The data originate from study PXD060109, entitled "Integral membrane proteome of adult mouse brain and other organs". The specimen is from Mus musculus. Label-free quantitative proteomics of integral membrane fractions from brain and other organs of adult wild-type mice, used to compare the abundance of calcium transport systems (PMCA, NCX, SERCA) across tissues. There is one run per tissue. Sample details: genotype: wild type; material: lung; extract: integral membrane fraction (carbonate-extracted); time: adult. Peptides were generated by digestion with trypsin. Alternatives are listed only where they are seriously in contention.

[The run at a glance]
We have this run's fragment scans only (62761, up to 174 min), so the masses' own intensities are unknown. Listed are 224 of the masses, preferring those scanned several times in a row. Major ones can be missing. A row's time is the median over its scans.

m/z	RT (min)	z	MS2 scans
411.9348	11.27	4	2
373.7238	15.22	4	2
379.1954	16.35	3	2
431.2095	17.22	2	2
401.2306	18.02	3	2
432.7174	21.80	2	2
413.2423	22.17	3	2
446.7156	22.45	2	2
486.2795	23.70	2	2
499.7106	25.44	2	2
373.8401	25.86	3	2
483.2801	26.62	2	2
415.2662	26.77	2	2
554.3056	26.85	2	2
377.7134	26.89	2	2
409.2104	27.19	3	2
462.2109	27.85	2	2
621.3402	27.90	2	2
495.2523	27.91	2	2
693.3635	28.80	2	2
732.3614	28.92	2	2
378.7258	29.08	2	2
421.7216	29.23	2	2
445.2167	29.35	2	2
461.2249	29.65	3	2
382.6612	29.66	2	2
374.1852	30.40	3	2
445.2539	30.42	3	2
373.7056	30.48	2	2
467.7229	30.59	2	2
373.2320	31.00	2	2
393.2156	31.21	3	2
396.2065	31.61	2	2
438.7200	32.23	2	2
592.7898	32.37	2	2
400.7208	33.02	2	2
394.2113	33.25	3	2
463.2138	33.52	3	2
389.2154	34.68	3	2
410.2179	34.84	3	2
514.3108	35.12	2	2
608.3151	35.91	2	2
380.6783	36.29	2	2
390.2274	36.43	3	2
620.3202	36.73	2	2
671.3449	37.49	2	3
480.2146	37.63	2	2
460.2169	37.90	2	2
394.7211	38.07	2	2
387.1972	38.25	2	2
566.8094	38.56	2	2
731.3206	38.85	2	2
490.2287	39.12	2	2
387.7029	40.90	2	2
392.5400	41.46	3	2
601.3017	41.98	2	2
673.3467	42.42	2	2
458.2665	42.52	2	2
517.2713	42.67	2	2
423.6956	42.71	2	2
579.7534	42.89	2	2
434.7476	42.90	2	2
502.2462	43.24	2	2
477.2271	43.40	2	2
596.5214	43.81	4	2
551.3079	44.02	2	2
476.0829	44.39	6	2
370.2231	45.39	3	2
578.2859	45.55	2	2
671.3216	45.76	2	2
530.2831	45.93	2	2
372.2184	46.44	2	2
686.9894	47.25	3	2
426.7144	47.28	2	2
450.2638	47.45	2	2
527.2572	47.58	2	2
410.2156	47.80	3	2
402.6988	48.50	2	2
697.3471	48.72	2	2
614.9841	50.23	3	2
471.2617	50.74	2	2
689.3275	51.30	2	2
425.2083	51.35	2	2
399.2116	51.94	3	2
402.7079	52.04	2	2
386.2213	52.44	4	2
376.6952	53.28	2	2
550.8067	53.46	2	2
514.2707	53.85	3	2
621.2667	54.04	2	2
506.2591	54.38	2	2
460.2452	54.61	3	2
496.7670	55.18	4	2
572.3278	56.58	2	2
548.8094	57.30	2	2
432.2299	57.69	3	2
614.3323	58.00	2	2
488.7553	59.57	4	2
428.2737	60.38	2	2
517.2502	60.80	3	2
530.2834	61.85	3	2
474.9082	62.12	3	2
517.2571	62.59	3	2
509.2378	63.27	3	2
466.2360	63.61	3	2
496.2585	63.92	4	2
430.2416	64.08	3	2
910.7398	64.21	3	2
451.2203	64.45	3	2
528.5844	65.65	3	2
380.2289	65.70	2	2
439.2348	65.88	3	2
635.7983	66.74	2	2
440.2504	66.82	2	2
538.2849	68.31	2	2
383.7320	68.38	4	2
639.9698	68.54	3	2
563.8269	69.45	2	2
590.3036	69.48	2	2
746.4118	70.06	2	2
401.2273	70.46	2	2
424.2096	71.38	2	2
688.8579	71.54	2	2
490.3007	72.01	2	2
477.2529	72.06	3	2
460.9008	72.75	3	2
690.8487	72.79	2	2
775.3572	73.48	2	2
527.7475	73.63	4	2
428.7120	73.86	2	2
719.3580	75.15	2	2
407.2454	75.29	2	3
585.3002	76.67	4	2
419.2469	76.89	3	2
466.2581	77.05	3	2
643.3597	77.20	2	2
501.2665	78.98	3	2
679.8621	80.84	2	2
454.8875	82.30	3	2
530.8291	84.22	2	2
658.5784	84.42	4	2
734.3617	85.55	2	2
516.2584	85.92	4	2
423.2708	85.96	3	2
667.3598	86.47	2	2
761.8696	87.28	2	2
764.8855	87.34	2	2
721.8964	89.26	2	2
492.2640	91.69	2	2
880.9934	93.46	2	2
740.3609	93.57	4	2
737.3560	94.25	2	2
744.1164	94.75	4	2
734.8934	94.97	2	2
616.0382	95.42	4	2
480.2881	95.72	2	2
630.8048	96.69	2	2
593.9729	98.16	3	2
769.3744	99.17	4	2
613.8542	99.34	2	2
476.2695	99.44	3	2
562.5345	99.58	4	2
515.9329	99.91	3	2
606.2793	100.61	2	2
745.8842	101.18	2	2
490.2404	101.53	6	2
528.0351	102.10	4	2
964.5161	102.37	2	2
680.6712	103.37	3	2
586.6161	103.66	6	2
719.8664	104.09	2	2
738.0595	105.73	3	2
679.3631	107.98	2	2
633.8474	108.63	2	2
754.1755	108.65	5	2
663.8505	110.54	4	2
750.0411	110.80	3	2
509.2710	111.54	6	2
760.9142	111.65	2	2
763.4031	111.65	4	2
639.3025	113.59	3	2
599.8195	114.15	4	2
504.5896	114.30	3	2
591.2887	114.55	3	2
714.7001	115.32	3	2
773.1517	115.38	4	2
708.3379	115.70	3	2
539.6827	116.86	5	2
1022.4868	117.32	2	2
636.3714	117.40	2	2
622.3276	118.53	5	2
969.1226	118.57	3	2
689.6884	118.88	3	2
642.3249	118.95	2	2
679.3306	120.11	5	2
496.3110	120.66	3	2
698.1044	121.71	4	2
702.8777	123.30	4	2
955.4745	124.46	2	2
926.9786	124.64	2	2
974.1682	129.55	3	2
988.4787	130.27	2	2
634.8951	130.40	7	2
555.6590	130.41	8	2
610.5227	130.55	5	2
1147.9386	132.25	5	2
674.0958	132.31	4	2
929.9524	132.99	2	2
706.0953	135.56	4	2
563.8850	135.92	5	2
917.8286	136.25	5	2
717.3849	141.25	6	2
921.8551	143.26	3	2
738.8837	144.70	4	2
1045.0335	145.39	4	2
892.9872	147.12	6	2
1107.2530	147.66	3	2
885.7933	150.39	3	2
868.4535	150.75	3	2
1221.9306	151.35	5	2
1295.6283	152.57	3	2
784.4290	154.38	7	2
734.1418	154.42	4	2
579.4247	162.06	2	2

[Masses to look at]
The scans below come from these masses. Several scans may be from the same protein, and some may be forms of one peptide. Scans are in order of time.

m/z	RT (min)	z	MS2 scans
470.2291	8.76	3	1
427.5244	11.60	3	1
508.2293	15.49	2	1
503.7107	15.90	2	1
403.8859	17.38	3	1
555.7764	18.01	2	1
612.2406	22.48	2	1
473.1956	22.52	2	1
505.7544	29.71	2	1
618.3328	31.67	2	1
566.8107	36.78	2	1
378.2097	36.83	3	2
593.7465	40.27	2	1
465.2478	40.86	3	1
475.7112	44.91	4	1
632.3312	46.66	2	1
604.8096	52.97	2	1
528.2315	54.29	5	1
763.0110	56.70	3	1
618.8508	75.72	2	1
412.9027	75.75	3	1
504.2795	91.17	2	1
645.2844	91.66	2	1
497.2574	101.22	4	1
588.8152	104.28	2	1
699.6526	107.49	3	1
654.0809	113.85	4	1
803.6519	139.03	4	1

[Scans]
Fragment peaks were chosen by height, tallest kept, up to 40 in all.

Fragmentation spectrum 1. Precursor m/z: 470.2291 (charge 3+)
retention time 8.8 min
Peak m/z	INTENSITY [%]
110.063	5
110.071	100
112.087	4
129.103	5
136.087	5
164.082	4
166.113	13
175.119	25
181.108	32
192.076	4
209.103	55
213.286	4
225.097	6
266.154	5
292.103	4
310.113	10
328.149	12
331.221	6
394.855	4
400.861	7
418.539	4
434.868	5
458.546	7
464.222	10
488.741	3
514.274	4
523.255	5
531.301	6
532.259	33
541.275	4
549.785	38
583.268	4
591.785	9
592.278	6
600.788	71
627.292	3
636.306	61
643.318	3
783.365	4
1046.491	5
Fragment ions: 175.119 is y1, 331.221 is y2, 166.113 is y2++, 531.301 is y4, 266.154 is y4++, 488.741 is y8++, 532.259 is y9++, 600.788 is y10++, 400.861 is y10+++, 636.306 is y11++, 209.103 is b2, 514.274 is y4-NH3, 643.318 is y5-NH3, 1046.491 is y9-NH3, 523.255 is y9-H2O++, 591.785 is y10-H2O++, 592.278 is y10-NH3++, 627.292 is y11-H2O++, 328.149 is b3-H2O, 181.108 is a2, 464.222 is parent-H2O+++, 225.097 is internal HS, 110.071 is imm(H), 112.087 is imm(R-NH3)
Best hit: HAHSQSTEAERR (confidence 0.99)

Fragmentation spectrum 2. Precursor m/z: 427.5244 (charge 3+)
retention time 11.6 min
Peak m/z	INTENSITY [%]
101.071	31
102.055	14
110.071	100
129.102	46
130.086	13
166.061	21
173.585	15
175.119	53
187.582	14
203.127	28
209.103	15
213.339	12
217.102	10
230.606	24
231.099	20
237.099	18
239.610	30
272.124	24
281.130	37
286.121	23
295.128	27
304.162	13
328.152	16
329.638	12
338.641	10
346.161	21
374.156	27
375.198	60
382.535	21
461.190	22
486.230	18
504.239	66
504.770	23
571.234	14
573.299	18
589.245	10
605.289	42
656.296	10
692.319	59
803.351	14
Fragment ions: 175.119 is y1, 304.162 is y2, 375.198 is y3, 504.239 is y4, 605.289 is y5, 692.319 is y6, 166.061 is b1, 237.099 is b2, 374.156 is b3, 187.582 is b3++, 461.190 is b4, 231.099 is b4++, 589.245 is b5, 295.128 is b5++, 338.641 is b6++, 486.230 is y4-H2O, 803.351 is y7-NH3, 571.234 is b5-H2O, 286.121 is b5-H2O++, 329.638 is b6-H2O++, 209.103 is a2, 346.161 is a3, 101.071 is imm(Q), 102.055 is imm(E), 110.071 is imm(H)
Best hit: [+27.9949]-HAHSQSTEAER (confidence 0.90)

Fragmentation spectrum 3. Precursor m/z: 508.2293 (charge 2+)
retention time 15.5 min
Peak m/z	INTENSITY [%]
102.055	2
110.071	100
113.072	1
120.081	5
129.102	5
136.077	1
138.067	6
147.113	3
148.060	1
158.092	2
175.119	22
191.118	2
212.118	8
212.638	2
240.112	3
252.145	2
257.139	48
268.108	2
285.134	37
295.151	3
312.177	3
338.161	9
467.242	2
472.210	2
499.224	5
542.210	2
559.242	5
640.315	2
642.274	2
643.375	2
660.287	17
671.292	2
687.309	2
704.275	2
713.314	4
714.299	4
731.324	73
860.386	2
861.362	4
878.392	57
Fragment ions: 175.119 is y1, 312.177 is y2, 472.210 is y3, 559.242 is y4, 660.287 is y5, 731.324 is y6, 878.392 is y7, 285.134 is b2, 704.275 is b6, 158.092 is y1-NH3, 295.151 is y2-NH3, 542.210 is y4-NH3, 642.274 is y5-H2O, 713.314 is y6-H2O, 714.299 is y6-NH3, 860.386 is y7-H2O, 861.362 is y7-NH3, 338.161 is b3-H2O, 257.139 is a2, 499.224 is parent-H2O++, 110.071 is imm(H), 120.081 is imm(F)
Best hit: HFATSC[+57.0215]HR (confidence 0.99)

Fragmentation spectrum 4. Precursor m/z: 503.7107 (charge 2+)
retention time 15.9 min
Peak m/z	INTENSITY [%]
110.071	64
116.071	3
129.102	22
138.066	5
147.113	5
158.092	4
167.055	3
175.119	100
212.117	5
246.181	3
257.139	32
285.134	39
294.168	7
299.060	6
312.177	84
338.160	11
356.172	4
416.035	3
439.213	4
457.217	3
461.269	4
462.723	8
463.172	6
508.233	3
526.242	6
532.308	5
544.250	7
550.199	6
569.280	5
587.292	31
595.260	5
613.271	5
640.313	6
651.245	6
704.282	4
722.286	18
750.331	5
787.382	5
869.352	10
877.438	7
Against scan 3, this peptide measures about 9.04 Da lighter. The peaks in common include that scan's b2, y1 and y2. Moved by the same mass: scan 3's y3 to 463.172, y4 to 550.199, y5 to 651.245, y6 to 722.286, y7 to 869.352.
Fragment ions: 175.119 is y1, 312.177 is y2, 463.172 is y3, 550.199 is y4, 651.245 is y5, 722.286 is y6, 869.352 is y7, 285.134 is b2, 356.172 is b3, 457.217 is b4, 544.250 is b5, 158.092 is y1-NH3, 294.168 is y2-H2O, 704.282 is y6-H2O, 338.160 is b3-H2O, 439.213 is b4-H2O, 526.242 is b5-H2O, 257.139 is a2, 110.071 is imm(H)
Best hit: HFATSC[+47.9847]HR (confidence 0.90)

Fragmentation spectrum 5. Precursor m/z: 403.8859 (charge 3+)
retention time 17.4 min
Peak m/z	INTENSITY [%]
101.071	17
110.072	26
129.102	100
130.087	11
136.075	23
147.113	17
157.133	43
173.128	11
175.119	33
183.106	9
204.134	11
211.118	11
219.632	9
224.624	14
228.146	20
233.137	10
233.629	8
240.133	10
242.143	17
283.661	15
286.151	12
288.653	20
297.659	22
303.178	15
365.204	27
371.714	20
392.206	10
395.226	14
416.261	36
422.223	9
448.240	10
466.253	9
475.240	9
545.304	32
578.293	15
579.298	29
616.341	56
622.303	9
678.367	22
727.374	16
Fragment ions: 175.119 is y1, 303.178 is y2, 416.261 is y3, 545.304 is y4, 616.341 is y5, 228.146 is b2, 365.204 is b3, 183.106 is b3++, 466.253 is b4, 233.629 is b4++, 297.659 is b5++, 286.151 is y2-NH3, 727.374 is y6-NH3, 211.118 is b2-NH3, 448.240 is b4-H2O, 224.624 is b4-H2O++, 288.653 is b5-H2O++, 101.071 is imm(Q), 110.072 is imm(H)
Best hit: ARHTQAELQR (confidence 0.99)

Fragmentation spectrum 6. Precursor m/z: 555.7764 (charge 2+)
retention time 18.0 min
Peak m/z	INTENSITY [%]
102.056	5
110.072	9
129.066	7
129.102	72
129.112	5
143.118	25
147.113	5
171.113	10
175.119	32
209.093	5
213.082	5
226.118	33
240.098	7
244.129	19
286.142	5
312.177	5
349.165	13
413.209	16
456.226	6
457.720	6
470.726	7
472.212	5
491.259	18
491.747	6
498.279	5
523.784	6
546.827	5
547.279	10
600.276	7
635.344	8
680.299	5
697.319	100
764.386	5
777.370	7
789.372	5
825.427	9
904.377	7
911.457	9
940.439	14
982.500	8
Fragment ions: 175.119 is y1, 312.177 is y2, 472.212 is y3, 600.276 is y4, 697.319 is y5, 349.165 is y5++, 825.427 is y6, 413.209 is y6++, 940.439 is y7, 470.726 is y7++, 171.113 is b2, 286.142 is b3, 680.299 is y5-NH3, 143.118 is a2, 226.118 is internal PQ, 244.129 is internal DK, 110.072 is imm(H), 129.112 is imm(R)
Best hit: GIDKPQC[+57.0215]HR (confidence 0.99)

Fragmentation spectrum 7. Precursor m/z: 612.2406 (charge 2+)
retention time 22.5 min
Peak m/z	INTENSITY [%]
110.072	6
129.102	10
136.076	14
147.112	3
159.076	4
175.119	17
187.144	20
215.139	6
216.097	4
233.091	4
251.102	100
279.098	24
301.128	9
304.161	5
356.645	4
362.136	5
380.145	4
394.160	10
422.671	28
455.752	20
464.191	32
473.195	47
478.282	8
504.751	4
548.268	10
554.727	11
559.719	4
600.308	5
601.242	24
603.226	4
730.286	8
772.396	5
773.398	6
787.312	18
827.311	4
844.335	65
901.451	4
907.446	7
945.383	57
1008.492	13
Fragment ions: 175.119 is y1, 304.161 is y2, 464.191 is y3, 730.286 is y5, 787.312 is y6, 394.160 is y6++, 844.335 is y7, 422.671 is y7++, 945.383 is y8, 473.195 is y8++, 554.727 is y9++, 279.098 is b2, 380.145 is b3, 356.645 is y5-H2O++, 827.311 is y7-NH3, 362.136 is b3-H2O, 251.102 is a2, 159.076 is internal TG, 216.097 is internal TGG, 110.072 is imm(H), 136.076 is imm(Y)
Best hit: DYTGGEHC[+57.0215]ER (confidence 0.99)

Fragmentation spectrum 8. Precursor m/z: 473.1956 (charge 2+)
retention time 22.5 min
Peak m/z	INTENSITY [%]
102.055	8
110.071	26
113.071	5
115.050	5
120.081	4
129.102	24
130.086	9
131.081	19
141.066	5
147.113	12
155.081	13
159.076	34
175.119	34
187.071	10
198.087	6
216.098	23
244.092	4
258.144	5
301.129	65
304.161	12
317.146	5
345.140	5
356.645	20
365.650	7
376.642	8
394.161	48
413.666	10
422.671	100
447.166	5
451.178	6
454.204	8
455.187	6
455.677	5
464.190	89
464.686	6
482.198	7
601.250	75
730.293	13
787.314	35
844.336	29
Relative to scan 7, the neutral mass is about 278.09 Da lighter. Shared peaks include scan 7's y1, y2, y3, y5, y6, y6++, y7 and y7++.
Fragment ions: 175.119 is y1, 304.161 is y2, 464.190 is y3, 601.250 is y4, 301.129 is y4++, 730.293 is y5, 365.650 is y5++, 787.314 is y6, 394.161 is y6++, 844.336 is y7, 422.671 is y7++, 159.076 is b2, 216.098 is b3, 345.140 is b4, 482.198 is b5, 447.166 is y3-NH3, 356.645 is y5-H2O++, 413.666 is y7-H2O++, 141.066 is b2-H2O, 198.087 is b3-H2O, 131.081 is a2, 317.146 is a4, 454.204 is a5, 464.686 is parent-NH3++, 115.050 is internal GG, 187.071 is internal GE, 244.092 is internal GGE, 102.055 is imm(E), 110.071 is imm(H)
Best hit: TGGEHC[+57.0215]ER (confidence 0.99)

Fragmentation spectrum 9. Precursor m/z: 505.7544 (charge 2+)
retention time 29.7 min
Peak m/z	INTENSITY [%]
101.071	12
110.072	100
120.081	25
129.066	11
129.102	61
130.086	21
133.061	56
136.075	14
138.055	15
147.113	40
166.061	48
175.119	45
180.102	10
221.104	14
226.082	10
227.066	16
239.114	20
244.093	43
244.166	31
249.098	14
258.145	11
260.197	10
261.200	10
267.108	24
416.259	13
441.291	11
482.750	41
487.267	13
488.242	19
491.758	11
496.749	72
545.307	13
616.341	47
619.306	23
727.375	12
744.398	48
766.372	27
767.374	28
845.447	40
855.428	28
Relative to scan 5, the neutral mass is about 199.14 Da lighter. The peaks in common include scan 5's y1, y3, y4 and y5. Shifted by that mass: scan 5's b3 to 166.061 (b1 here), b4 to 267.108 (b2 here).
Fragment ions: 175.119 is y1, 416.259 is y3, 545.307 is y4, 616.341 is y5, 744.398 is y6, 845.447 is y7, 166.061 is b1, 267.108 is b2, 727.375 is y6-NH3, 249.098 is b2-H2O, 239.114 is a2, 496.749 is parent-H2O++, 101.071 is imm(Q), 110.072 is imm(H)
Best hit: [+27.9949]-HTQAELQR (confidence 0.90)

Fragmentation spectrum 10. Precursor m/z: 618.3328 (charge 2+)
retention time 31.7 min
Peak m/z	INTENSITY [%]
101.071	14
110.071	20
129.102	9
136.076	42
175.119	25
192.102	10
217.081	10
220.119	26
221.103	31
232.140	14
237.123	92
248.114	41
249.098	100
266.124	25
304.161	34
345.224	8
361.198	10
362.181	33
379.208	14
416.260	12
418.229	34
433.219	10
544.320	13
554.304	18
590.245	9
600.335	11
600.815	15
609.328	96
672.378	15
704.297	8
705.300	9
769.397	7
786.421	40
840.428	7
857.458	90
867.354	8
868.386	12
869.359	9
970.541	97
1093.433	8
Fragment ions: 175.119 is y1, 232.140 is y2, 345.224 is y3, 416.260 is y4, 544.320 is y5, 672.378 is y6, 786.421 is y7, 857.458 is y8, 970.541 is y9, 554.304 is y10++, 266.124 is b2, 379.208 is b3, 769.397 is y7-NH3, 840.428 is y8-NH3, 248.114 is b2-H2O, 249.098 is b2-NH3, 361.198 is b3-H2O, 362.181 is b3-NH3, 433.219 is b4-NH3, 101.071 is a1, 609.328 is parent-H2O++, 110.071 is imm(H)
Best hit: QHLANQQALGR (confidence 0.99)

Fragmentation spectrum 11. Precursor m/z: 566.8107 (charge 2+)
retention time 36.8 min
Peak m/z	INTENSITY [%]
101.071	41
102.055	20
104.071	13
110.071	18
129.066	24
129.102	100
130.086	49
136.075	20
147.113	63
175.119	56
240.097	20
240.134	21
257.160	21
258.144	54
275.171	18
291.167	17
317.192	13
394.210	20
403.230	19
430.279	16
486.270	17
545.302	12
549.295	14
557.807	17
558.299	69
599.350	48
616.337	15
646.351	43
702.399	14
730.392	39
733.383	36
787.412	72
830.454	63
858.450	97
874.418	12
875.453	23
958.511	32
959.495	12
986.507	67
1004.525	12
Fragment ions: 147.113 is y1, 275.171 is y2, 403.230 is y4, 486.270 is b4, 599.350 is b5, 730.392 is b6, 787.412 is b7, 394.210 is b7++, 858.450 is b8, 986.507 is b9, 129.102 is y1-H2O, 130.086 is y1-NH3, 257.160 is y2-H2O, 258.144 is y2-NH3, 702.399 is a6, 830.454 is a8, 958.511 is a9, 557.807 is parent-H2O++, 558.299 is parent-NH3++, 129.066 is internal GA, 101.071 is imm(Q), 102.055 is imm(E)
Best hit: RTEVLMGAQK (confidence 0.99)
Probably mixed in: EQEEADIAAR, 2+, precursor 566.27. Ions: 175.119 is y1, 317.192 is y3, 430.279 is y4, 545.302 is y5, 616.337 is y6

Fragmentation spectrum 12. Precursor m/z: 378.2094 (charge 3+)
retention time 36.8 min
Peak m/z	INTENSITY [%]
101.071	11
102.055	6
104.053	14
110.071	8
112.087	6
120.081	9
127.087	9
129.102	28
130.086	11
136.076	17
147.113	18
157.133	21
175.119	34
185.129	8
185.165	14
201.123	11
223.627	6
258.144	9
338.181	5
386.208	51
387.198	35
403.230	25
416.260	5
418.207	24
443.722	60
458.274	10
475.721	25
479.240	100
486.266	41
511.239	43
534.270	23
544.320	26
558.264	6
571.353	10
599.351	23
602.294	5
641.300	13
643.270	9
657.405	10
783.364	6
The same neutral mass as scan 11, in a different charge state and at about the same time. Recurring here: scan 11's b4, b5, y1 and y4.
Fragment ions: 147.113 is y1, 403.230 is y4, 534.270 is y5, 387.198 is b3, 486.266 is b4, 599.351 is b5, 129.102 is y1-H2O, 130.086 is y1-NH3, 258.144 is y2-NH3, 458.274 is a4, 571.353 is a5, 101.071 is imm(Q), 102.055 is imm(E), 104.053 is imm(M), 112.087 is imm(R-NH3)
Best hit: RTEVLMGAQK (confidence 0.99)

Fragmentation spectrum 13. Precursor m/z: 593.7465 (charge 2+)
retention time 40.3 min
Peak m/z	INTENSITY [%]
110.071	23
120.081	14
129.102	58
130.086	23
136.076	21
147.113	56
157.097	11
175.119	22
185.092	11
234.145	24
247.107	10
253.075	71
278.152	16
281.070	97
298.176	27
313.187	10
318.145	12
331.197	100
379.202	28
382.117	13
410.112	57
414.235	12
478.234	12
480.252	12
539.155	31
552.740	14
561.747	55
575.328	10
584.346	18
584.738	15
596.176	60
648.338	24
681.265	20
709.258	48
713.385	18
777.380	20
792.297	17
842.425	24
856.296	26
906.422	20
Fragment ions: 147.113 is y1, 234.145 is y2, 331.197 is y3, 478.234 is y4, 648.338 is y6, 777.380 is y7, 906.422 is y8, 281.070 is b2, 410.112 is b3, 539.155 is b4, 596.176 is b5, 709.258 is b6, 856.296 is b7, 129.102 is y1-H2O, 130.086 is y1-NH3, 313.187 is y3-H2O, 414.235 is y4-CH4SO, 713.385 is y7-CH4SO, 842.425 is y8-CH4SO, 792.297 is b7-CH4SO, 253.075 is a2, 382.117 is a3, 681.265 is a6, 561.747 is parent-CH4SO++, 584.738 is parent-H2O++, 157.097 is internal PS-CO, 185.092 is internal PS, 318.145 is internal GLM[+15.9949], 110.071 is imm(H)
Best hit: C[+39.9949]HEEGLM[+15.9949]PSK (confidence 0.75)

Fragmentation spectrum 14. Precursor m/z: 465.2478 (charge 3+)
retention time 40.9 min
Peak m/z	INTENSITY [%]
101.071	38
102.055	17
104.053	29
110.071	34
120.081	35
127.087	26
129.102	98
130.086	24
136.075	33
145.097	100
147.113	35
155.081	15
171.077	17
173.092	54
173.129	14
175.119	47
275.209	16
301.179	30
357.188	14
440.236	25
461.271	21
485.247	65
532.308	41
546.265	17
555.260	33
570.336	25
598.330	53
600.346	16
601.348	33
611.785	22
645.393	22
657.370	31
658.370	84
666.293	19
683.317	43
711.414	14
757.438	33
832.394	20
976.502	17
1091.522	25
Fragment ions: 175.119 is y1, 440.236 is y3, 555.260 is y4, 683.317 is y5, 357.188 is b3, 485.247 is b4, 598.330 is b5, 711.414 is b6, 666.293 is y5-NH3, 570.336 is a5, 101.071 is imm(Q), 102.055 is imm(E), 110.071 is imm(H)
Best hit: RAEQLLQDAH[+57.0215]R (confidence 0.70)

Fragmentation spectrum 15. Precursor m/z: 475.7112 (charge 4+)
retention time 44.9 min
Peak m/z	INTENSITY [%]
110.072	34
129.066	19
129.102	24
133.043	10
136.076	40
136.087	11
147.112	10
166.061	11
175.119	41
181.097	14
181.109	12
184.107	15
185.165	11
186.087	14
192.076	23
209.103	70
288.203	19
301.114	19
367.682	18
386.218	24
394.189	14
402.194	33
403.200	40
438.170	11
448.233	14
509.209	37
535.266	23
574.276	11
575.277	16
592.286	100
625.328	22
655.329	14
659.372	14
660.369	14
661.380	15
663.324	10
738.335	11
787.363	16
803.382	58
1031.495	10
Fragment ions: 175.119 is y1, 386.218 is y4, 133.043 is a1, 110.072 is imm(H)
Best hit: C[+57.0215]EAC[+57.0215]APGHFGDPSKPGGR (confidence 0.60)

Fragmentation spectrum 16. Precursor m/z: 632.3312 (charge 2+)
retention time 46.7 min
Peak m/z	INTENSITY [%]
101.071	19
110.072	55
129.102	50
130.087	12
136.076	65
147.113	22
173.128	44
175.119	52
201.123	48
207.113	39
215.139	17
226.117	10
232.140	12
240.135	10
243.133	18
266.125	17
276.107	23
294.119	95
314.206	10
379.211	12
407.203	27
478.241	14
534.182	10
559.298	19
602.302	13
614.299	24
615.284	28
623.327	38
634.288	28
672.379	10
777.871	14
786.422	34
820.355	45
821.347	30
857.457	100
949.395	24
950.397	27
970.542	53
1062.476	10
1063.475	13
Compared with scan 10, the neutral mass is about 28.00 Da heavier. The peaks in common include that scan's y1, y2, y6, y7, y8 and y9. Shifted by that mass: that scan's b2 to 294.119, b3 to 407.203.
Fragment ions: 175.119 is y1, 232.140 is y2, 672.379 is y6, 786.422 is y7, 857.457 is y8, 970.542 is y9, 294.119 is b2, 407.203 is b3, 478.241 is b4, 276.107 is b2-H2O, 266.125 is a2, 379.211 is a3, 623.327 is parent-H2O++, 101.071 is imm(Q), 110.072 is imm(H)
Best hit: [+27.9949]-QHLANQQALGR (confidence 0.90)

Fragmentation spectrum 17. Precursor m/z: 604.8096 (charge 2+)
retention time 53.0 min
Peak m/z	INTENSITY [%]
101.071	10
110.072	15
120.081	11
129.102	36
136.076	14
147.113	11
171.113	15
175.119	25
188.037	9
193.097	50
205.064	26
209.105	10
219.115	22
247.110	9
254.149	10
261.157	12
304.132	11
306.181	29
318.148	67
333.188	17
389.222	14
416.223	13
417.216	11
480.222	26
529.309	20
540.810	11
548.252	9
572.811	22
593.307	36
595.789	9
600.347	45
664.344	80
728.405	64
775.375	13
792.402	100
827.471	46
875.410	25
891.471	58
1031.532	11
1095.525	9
Fragment ions: 175.119 is y1, 333.188 is y3, 480.222 is y4, 593.307 is y5, 664.344 is y6, 792.402 is y7, 891.471 is y8, 1095.525 is y10, 171.113 is b2, 318.148 is b3, 417.216 is b4, 416.223 is y4-CH4SO, 529.309 is y5-CH4SO, 600.347 is y6-CH4SO, 728.405 is y7-CH4SO, 775.375 is y7-NH3, 827.471 is y8-CH4SO, 1031.532 is y10-CH4SO, 254.149 is b3-CH4SO, 389.222 is a4, 572.811 is parent-CH4SO++, 205.064 is internal GM[+15.9949], 219.115 is internal M[+15.9949]V-CO, 247.110 is internal M[+15.9949]V, 304.132 is internal GM[+15.9949]V, 101.071 is imm(Q)
Best hit: LGM[+15.9949]VQAIM[+15.9949]SAR (confidence 0.99)

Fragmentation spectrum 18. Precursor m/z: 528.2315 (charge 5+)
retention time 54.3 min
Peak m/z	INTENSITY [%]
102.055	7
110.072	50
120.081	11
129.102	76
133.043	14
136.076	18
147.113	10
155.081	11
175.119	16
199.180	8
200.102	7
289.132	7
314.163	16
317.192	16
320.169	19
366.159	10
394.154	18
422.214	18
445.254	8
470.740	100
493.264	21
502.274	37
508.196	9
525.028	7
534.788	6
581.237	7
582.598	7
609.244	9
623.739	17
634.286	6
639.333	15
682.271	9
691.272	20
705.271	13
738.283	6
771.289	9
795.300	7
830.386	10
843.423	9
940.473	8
Fragment ions: 175.119 is y1, 317.192 is y3, 445.254 is y4, 502.274 is y5, 639.333 is y6, 320.169 is y6++, 843.423 is y8, 422.214 is y8++, 940.473 is y9, 470.740 is y9++, 314.163 is y9+++, 534.788 is y10++, 582.598 is y15+++, 394.154 is b3, 508.196 is b4, 609.244 is b5, 738.283 is b6, 795.300 is b7, 623.739 is b11++, 705.271 is b12++, 366.159 is a3, 155.081 is internal GP, 200.102 is internal QA, 289.132 is internal C[+57.0215]K, 102.055 is imm(E), 110.072 is imm(H), 120.081 is imm(F), 133.043 is imm(C(cam)), 136.076 is imm(Y)
Best hit: C[+39.9949]LHNTEGPHC[+57.0215]GYC[+57.0215]KPGFHGQAAR (confidence 0.70)

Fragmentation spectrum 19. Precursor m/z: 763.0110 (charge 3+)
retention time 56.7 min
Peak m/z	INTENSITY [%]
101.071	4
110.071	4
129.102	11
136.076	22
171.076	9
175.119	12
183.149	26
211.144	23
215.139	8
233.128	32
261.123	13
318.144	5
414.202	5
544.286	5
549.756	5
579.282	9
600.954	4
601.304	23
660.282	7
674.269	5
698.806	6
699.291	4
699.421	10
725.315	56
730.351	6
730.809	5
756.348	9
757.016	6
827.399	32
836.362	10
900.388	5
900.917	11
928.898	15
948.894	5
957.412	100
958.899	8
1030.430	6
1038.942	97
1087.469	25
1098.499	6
Fragment ions: 175.119 is y1, 544.286 is y5, 601.304 is y6, 730.351 is y7, 827.399 is y8, 414.202 is y8++, 1098.499 is y10, 549.756 is y10++, 756.348 is y13++, 836.362 is y14++, 900.388 is y15++, 928.898 is y16++, 957.412 is y17++, 1038.942 is y18++, 1087.469 is y19++, 725.315 is y19+++, 211.144 is b2, 730.809 is b12++, 948.894 is y17-NH3++, 1030.430 is y18-NH3++, 183.149 is a2, 233.128 is internal PY-CO, 261.123 is internal PY, 318.144 is internal PYG, 101.071 is imm(Q), 136.076 is imm(Y)
Best hit: LPYGGQC[+57.0215]RPC[+57.0215]PC[+71.0371]PEGPGSQR (confidence 0.75)

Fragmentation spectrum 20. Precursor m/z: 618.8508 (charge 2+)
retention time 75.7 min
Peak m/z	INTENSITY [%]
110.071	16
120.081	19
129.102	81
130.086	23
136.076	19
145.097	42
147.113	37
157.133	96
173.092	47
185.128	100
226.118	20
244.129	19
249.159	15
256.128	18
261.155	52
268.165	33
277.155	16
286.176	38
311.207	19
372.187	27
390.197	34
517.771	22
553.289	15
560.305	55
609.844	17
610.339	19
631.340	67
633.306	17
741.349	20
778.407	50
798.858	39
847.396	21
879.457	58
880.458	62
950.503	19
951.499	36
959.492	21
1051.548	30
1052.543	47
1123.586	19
Fragment ions: 147.113 is y1, 129.102 is y1-H2O, 130.086 is y1-NH3, 847.396 is b7-NH3, 959.492 is b8-H2O, 609.844 is parent-H2O++, 610.339 is parent-NH3++, 110.071 is imm(H)
Best hit: QLDQHLEILK (confidence 0.60)
Probably mixed in: LATATFAGIENK, 2+, precursor 618.33. Ions: 185.128 is b2, 261.155 is y2, 286.176 is b3, 390.197 is y3, 560.305 is y5, 631.340 is y6, 778.407 is y7, 879.457 is y8, 1051.548 is y10

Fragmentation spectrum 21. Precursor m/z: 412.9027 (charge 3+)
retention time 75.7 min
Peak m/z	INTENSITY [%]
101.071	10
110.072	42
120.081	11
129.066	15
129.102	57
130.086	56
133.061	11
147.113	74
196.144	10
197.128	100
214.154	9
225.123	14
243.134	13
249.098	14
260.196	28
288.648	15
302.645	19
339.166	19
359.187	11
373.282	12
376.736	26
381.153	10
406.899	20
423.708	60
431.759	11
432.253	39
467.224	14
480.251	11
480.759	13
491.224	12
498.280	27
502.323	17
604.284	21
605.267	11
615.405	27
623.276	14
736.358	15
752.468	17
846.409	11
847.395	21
Fragment ions: 147.113 is y1, 260.196 is y2, 373.282 is y3, 502.323 is y4, 615.405 is y5, 752.468 is y6, 376.736 is y6++, 498.280 is y8++, 129.102 is y1-H2O, 130.086 is y1-NH3, 431.759 is y7-H2O++, 432.253 is y7-NH3++, 225.123 is b2-NH3, 339.166 is b3-H2O, 467.224 is b4-H2O, 604.284 is b5-H2O, 605.267 is b5-NH3, 302.645 is b5-H2O++, 359.187 is b6-H2O++, 846.409 is b7-H2O, 847.395 is b7-NH3, 423.708 is b7-H2O++, 480.251 is b8-H2O++, 101.071 is a1, 214.154 is a2, 406.899 is parent-H2O+++, 243.134 is internal LE, 381.153 is internal DQH, 110.072 is imm(H)
Best hit: QLDQHLEILK (confidence 0.99)

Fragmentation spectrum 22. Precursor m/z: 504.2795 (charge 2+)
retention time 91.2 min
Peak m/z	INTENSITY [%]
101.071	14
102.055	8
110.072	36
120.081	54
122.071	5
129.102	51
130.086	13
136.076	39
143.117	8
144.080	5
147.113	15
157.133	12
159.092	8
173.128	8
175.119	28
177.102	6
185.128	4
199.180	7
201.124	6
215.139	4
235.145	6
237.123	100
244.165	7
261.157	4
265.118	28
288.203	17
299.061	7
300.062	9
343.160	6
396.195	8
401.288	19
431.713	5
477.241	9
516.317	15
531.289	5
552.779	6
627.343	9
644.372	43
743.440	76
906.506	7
Fragment ions: 175.119 is y1, 288.203 is y2, 401.288 is y3, 516.317 is y4, 644.372 is y5, 743.440 is y6, 906.506 is y7, 265.118 is b2, 627.343 is y5-NH3, 237.123 is a2, 343.160 is internal VQD, 101.071 is imm(Q), 136.076 is imm(Y)
Best hit: TYVQDLLR (confidence 0.99)

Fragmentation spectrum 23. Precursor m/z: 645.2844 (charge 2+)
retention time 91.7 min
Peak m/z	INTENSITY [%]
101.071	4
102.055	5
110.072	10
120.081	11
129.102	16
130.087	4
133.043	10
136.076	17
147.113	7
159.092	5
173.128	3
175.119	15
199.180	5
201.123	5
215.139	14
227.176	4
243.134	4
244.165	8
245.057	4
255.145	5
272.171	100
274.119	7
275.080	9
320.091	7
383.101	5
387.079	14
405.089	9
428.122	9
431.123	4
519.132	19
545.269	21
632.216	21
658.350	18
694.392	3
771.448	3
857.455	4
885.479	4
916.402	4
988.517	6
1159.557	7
Fragment ions: 175.119 is y1, 272.171 is y2, 545.269 is y5, 658.350 is y6, 885.479 is y8, 245.057 is b2, 405.089 is b3, 519.132 is b4, 632.216 is b5, 255.145 is y2-NH3, 387.079 is b3-H2O, 199.180 is internal LL-CO, 227.176 is internal LL, 275.080 is internal C[+57.0215]N, 133.043 is imm(C(cam))
Best hit: C[+39.9949]TC[+57.0215]NLLGTDPR (confidence 0.75)

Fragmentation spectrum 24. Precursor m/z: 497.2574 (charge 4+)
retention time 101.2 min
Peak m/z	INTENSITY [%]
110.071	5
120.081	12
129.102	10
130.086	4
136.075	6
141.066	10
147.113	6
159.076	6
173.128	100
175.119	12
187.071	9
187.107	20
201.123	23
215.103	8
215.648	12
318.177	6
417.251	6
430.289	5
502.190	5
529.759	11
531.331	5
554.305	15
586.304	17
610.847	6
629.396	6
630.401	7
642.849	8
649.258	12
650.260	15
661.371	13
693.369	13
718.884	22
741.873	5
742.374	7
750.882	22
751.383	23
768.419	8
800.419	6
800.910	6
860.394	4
Fragment ions: 175.119 is y1, 430.289 is y3, 215.648 is y3++, 529.759 is y9++, 586.304 is y10++, 642.849 is y11++, 693.369 is y12++, 750.882 is y13++, 800.419 is y14++, 201.123 is b2, 554.305 is y10-CH4SO++, 610.847 is y11-CH4SO++, 661.371 is y12-CH4SO++, 718.884 is y13-CH4SO++, 741.873 is y13-H2O++, 742.374 is y13-NH3++, 768.419 is y14-CH4SO++, 173.128 is a2, 159.076 is internal AD-CO, 187.071 is internal AD, 187.107 is internal DV-CO, 215.103 is internal DV, 110.071 is imm(H), 751.383 is y13++ M+1
Best hit: SLADVDTILAHTM[+15.9949]GDVRR (confidence 0.99)
Probably mixed in: DRDDFPIVLVGNK, 3+, precursor 496.60. Ions: 147.113 is y1, 318.177 is y3, 502.190 is b4, 629.396 is y6, 649.258 is b5

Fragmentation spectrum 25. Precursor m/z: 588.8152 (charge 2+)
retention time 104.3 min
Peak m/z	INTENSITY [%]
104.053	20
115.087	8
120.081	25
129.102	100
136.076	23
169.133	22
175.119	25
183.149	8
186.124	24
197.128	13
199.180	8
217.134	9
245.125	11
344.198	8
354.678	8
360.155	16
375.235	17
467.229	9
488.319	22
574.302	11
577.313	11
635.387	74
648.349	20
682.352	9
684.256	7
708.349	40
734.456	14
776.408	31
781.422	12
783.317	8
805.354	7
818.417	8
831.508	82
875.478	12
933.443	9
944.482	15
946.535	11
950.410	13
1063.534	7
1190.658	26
Fragment ions: 175.119 is y1, 577.313 is y5, 648.349 is y6, 776.408 is y7, 875.478 is y8, 1063.534 is y10, 104.053 is imm(M)
Best hit: LGMVQAIMSAR (confidence 0.99)
Probably mixed in: KMEGKPFDPVFILSR, 3+, precursor 588.66. Ions: 375.235 is y3, 488.319 is y4, 574.302 is b5, 635.387 is y5, 734.456 is y6, 818.417 is b7, 831.508 is y7, 946.535 is y8, 1190.658 is y10

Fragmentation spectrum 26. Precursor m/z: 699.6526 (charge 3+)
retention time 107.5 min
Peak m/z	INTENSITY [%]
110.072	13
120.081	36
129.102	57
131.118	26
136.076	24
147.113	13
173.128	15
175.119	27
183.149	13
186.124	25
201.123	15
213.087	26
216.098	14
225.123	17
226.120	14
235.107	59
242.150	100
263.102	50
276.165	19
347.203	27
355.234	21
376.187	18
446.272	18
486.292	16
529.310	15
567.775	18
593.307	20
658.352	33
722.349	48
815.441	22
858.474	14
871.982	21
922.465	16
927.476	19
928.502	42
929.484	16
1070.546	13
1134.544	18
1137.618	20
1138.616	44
Fragment ions: 175.119 is y1, 276.165 is y2, 347.203 is y3, 446.272 is y4, 593.307 is y5, 722.349 is y6, 922.465 is y8, 1134.544 is y10, 567.775 is y10++, 263.102 is b2, 376.187 is b3, 529.310 is y5-CH4SO, 658.352 is y6-CH4SO, 1070.546 is y10-CH4SO, 235.107 is a2, 120.081 is imm(F)
Best hit: DFLSQEGADPDSIEM[+15.9949]VATR (confidence 0.99)
Probably mixed in: IQILSFAGKPLPQESPIEK, 3+, precursor 699.06. Ions: 147.113 is y1, 242.150 is b2, 355.234 is b3, 486.292 is y4, 927.476 is y8, 1137.618 is y10

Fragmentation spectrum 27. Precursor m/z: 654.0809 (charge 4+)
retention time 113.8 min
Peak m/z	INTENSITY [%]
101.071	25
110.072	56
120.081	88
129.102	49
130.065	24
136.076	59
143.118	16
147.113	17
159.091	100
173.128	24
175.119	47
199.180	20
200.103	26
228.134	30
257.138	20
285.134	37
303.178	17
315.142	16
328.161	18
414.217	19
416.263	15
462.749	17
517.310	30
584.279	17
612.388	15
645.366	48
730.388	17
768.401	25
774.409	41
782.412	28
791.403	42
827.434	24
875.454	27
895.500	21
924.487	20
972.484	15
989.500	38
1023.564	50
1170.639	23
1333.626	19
Fragment ions: 175.119 is y1, 303.178 is y2, 416.263 is y3, 517.310 is y4, 645.366 is y5, 774.409 is y6, 875.454 is y7, 989.500 is y8, 1333.626 is y11, 200.103 is b2, 328.161 is b4, 584.279 is b7, 768.401 is b9, 972.484 is y8-NH3, 228.134 is internal GAV, 315.142 is internal WGA, 101.071 is imm(Q), 159.091 is imm(W)
Best hit: AQGAAQGAIWGAVVDTQNTEQTLQR (confidence 0.99)

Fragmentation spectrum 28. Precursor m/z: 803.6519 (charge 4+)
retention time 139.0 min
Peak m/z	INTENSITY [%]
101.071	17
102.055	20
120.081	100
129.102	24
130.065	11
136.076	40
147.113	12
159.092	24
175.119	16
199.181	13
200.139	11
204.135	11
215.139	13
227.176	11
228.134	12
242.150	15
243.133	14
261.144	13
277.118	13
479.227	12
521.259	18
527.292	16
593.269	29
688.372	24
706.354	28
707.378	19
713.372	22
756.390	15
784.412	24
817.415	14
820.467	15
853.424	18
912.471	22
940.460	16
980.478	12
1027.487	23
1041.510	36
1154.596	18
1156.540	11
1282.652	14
Fragment ions: 147.113 is y1, 204.135 is y2, 479.227 is y4, 593.269 is y5, 706.354 is y6, 853.424 is y7, 940.460 is y8, 1027.487 is y9, 1156.540 is y10, 527.292 is b4, 713.372 is b5, 784.412 is b6, 912.471 is b7, 1041.510 is b8, 521.259 is b8++, 1154.596 is b9, 1282.652 is b10, 756.390 is b12++, 129.102 is y1-H2O, 200.139 is internal LN-CO, 215.139 is internal LE-CO, 228.134 is internal LN, 242.150 is internal LQ, 243.133 is internal LE, 277.118 is internal FE, 101.071 is imm(Q), 102.055 is imm(E), 120.081 is imm(F), 159.092 is imm(W)
Best hit: RLEQWAQELQQTGVLGAFESSFLNM[+15.9949]QGK (confidence 0.99)

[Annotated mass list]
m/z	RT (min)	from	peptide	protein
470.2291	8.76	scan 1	HAHSQSTEAERR	Lamb2
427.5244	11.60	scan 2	[+27.9949]-HAHSQSTEAER	Lamb2
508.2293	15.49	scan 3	HFATSC[+57.0215]HR	Lamb2
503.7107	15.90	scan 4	HFATSC[+47.9847]HR	Lamb2
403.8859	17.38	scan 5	ARHTQAELQR	Lamb2
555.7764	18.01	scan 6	GIDKPQC[+57.0215]HR	Lamb2
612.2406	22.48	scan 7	DYTGGEHC[+57.0215]ER	Lamb2
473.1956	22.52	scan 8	TGGEHC[+57.0215]ER	Lamb2
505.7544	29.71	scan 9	[+27.9949]-HTQAELQR	Lamb2
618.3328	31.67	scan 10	QHLANQQALGR	Lamb2
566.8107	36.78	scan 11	RTEVLMGAQK	Lamb2
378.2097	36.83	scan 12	RTEVLMGAQK	Lamb2
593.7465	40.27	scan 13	C[+39.9949]HEEGLM[+15.9949]PSK (uncertain)	Lamb2, if the peptide is right
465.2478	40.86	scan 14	RAEQLLQDAH[+57.0215]R (uncertain)	Lamb2, if the peptide is right
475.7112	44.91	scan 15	C[+57.0215]EAC[+57.0215]APGHFGDPSKPGGR (uncertain)	Lamb2, if the peptide is right
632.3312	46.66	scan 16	[+27.9949]-QHLANQQALGR	Lamb2
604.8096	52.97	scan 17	LGM[+15.9949]VQAIM[+15.9949]SAR	Lamb2
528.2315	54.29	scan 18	C[+39.9949]LHNTEGPHC[+57.0215]GYC[+57.0215]KPGFHGQAAR (uncertain)	Lamb2, if the peptide is right
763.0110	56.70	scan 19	LPYGGQC[+57.0215]RPC[+57.0215]PC[+71.0371]PEGPGSQR (uncertain)	Lamb2, if the peptide is right
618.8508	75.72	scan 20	QLDQHLEILK (uncertain)	Lamb2, if the peptide is right
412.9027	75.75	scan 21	QLDQHLEILK	Lamb2
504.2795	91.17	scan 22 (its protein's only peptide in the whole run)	TYVQDLLR	Nos3 (rests on one peptide)
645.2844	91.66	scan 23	C[+39.9949]TC[+57.0215]NLLGTDPR (uncertain)	Lamb2, if the peptide is right
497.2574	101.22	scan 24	SLADVDTILAHTM[+15.9949]GDVRR	Lamb2
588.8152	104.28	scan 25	LGMVQAIMSAR	Lamb2
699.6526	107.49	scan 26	DFLSQEGADPDSIEM[+15.9949]VATR	Lamb2
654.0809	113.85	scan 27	AQGAAQGAIWGAVVDTQNTEQTLQR	Lamb2
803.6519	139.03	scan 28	RLEQWAQELQQTGVLGAFESSFLNM[+15.9949]QGK	Lamb2

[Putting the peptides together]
- Scans 1, 2, 3, 4, 5, 6, 7, 8, 9, 10, 11, 12, 16, 17, 21, 24, 25, 26, 27 and 28: 16 peptides of Laminin subunit beta-2 (Lamb2, Q61292). These scans cover residues 899-908, 939-946, 1150-1158, 1211-1249, 1314-1323, 1336-1347, 1368-1377, 1383-1393, 1457-1466, 1522-1540, 1566-1583 and 1618-1642 of its 1799 residues. Scans 13, 14, 15, 18, 19, 20 and 23 may belong here too.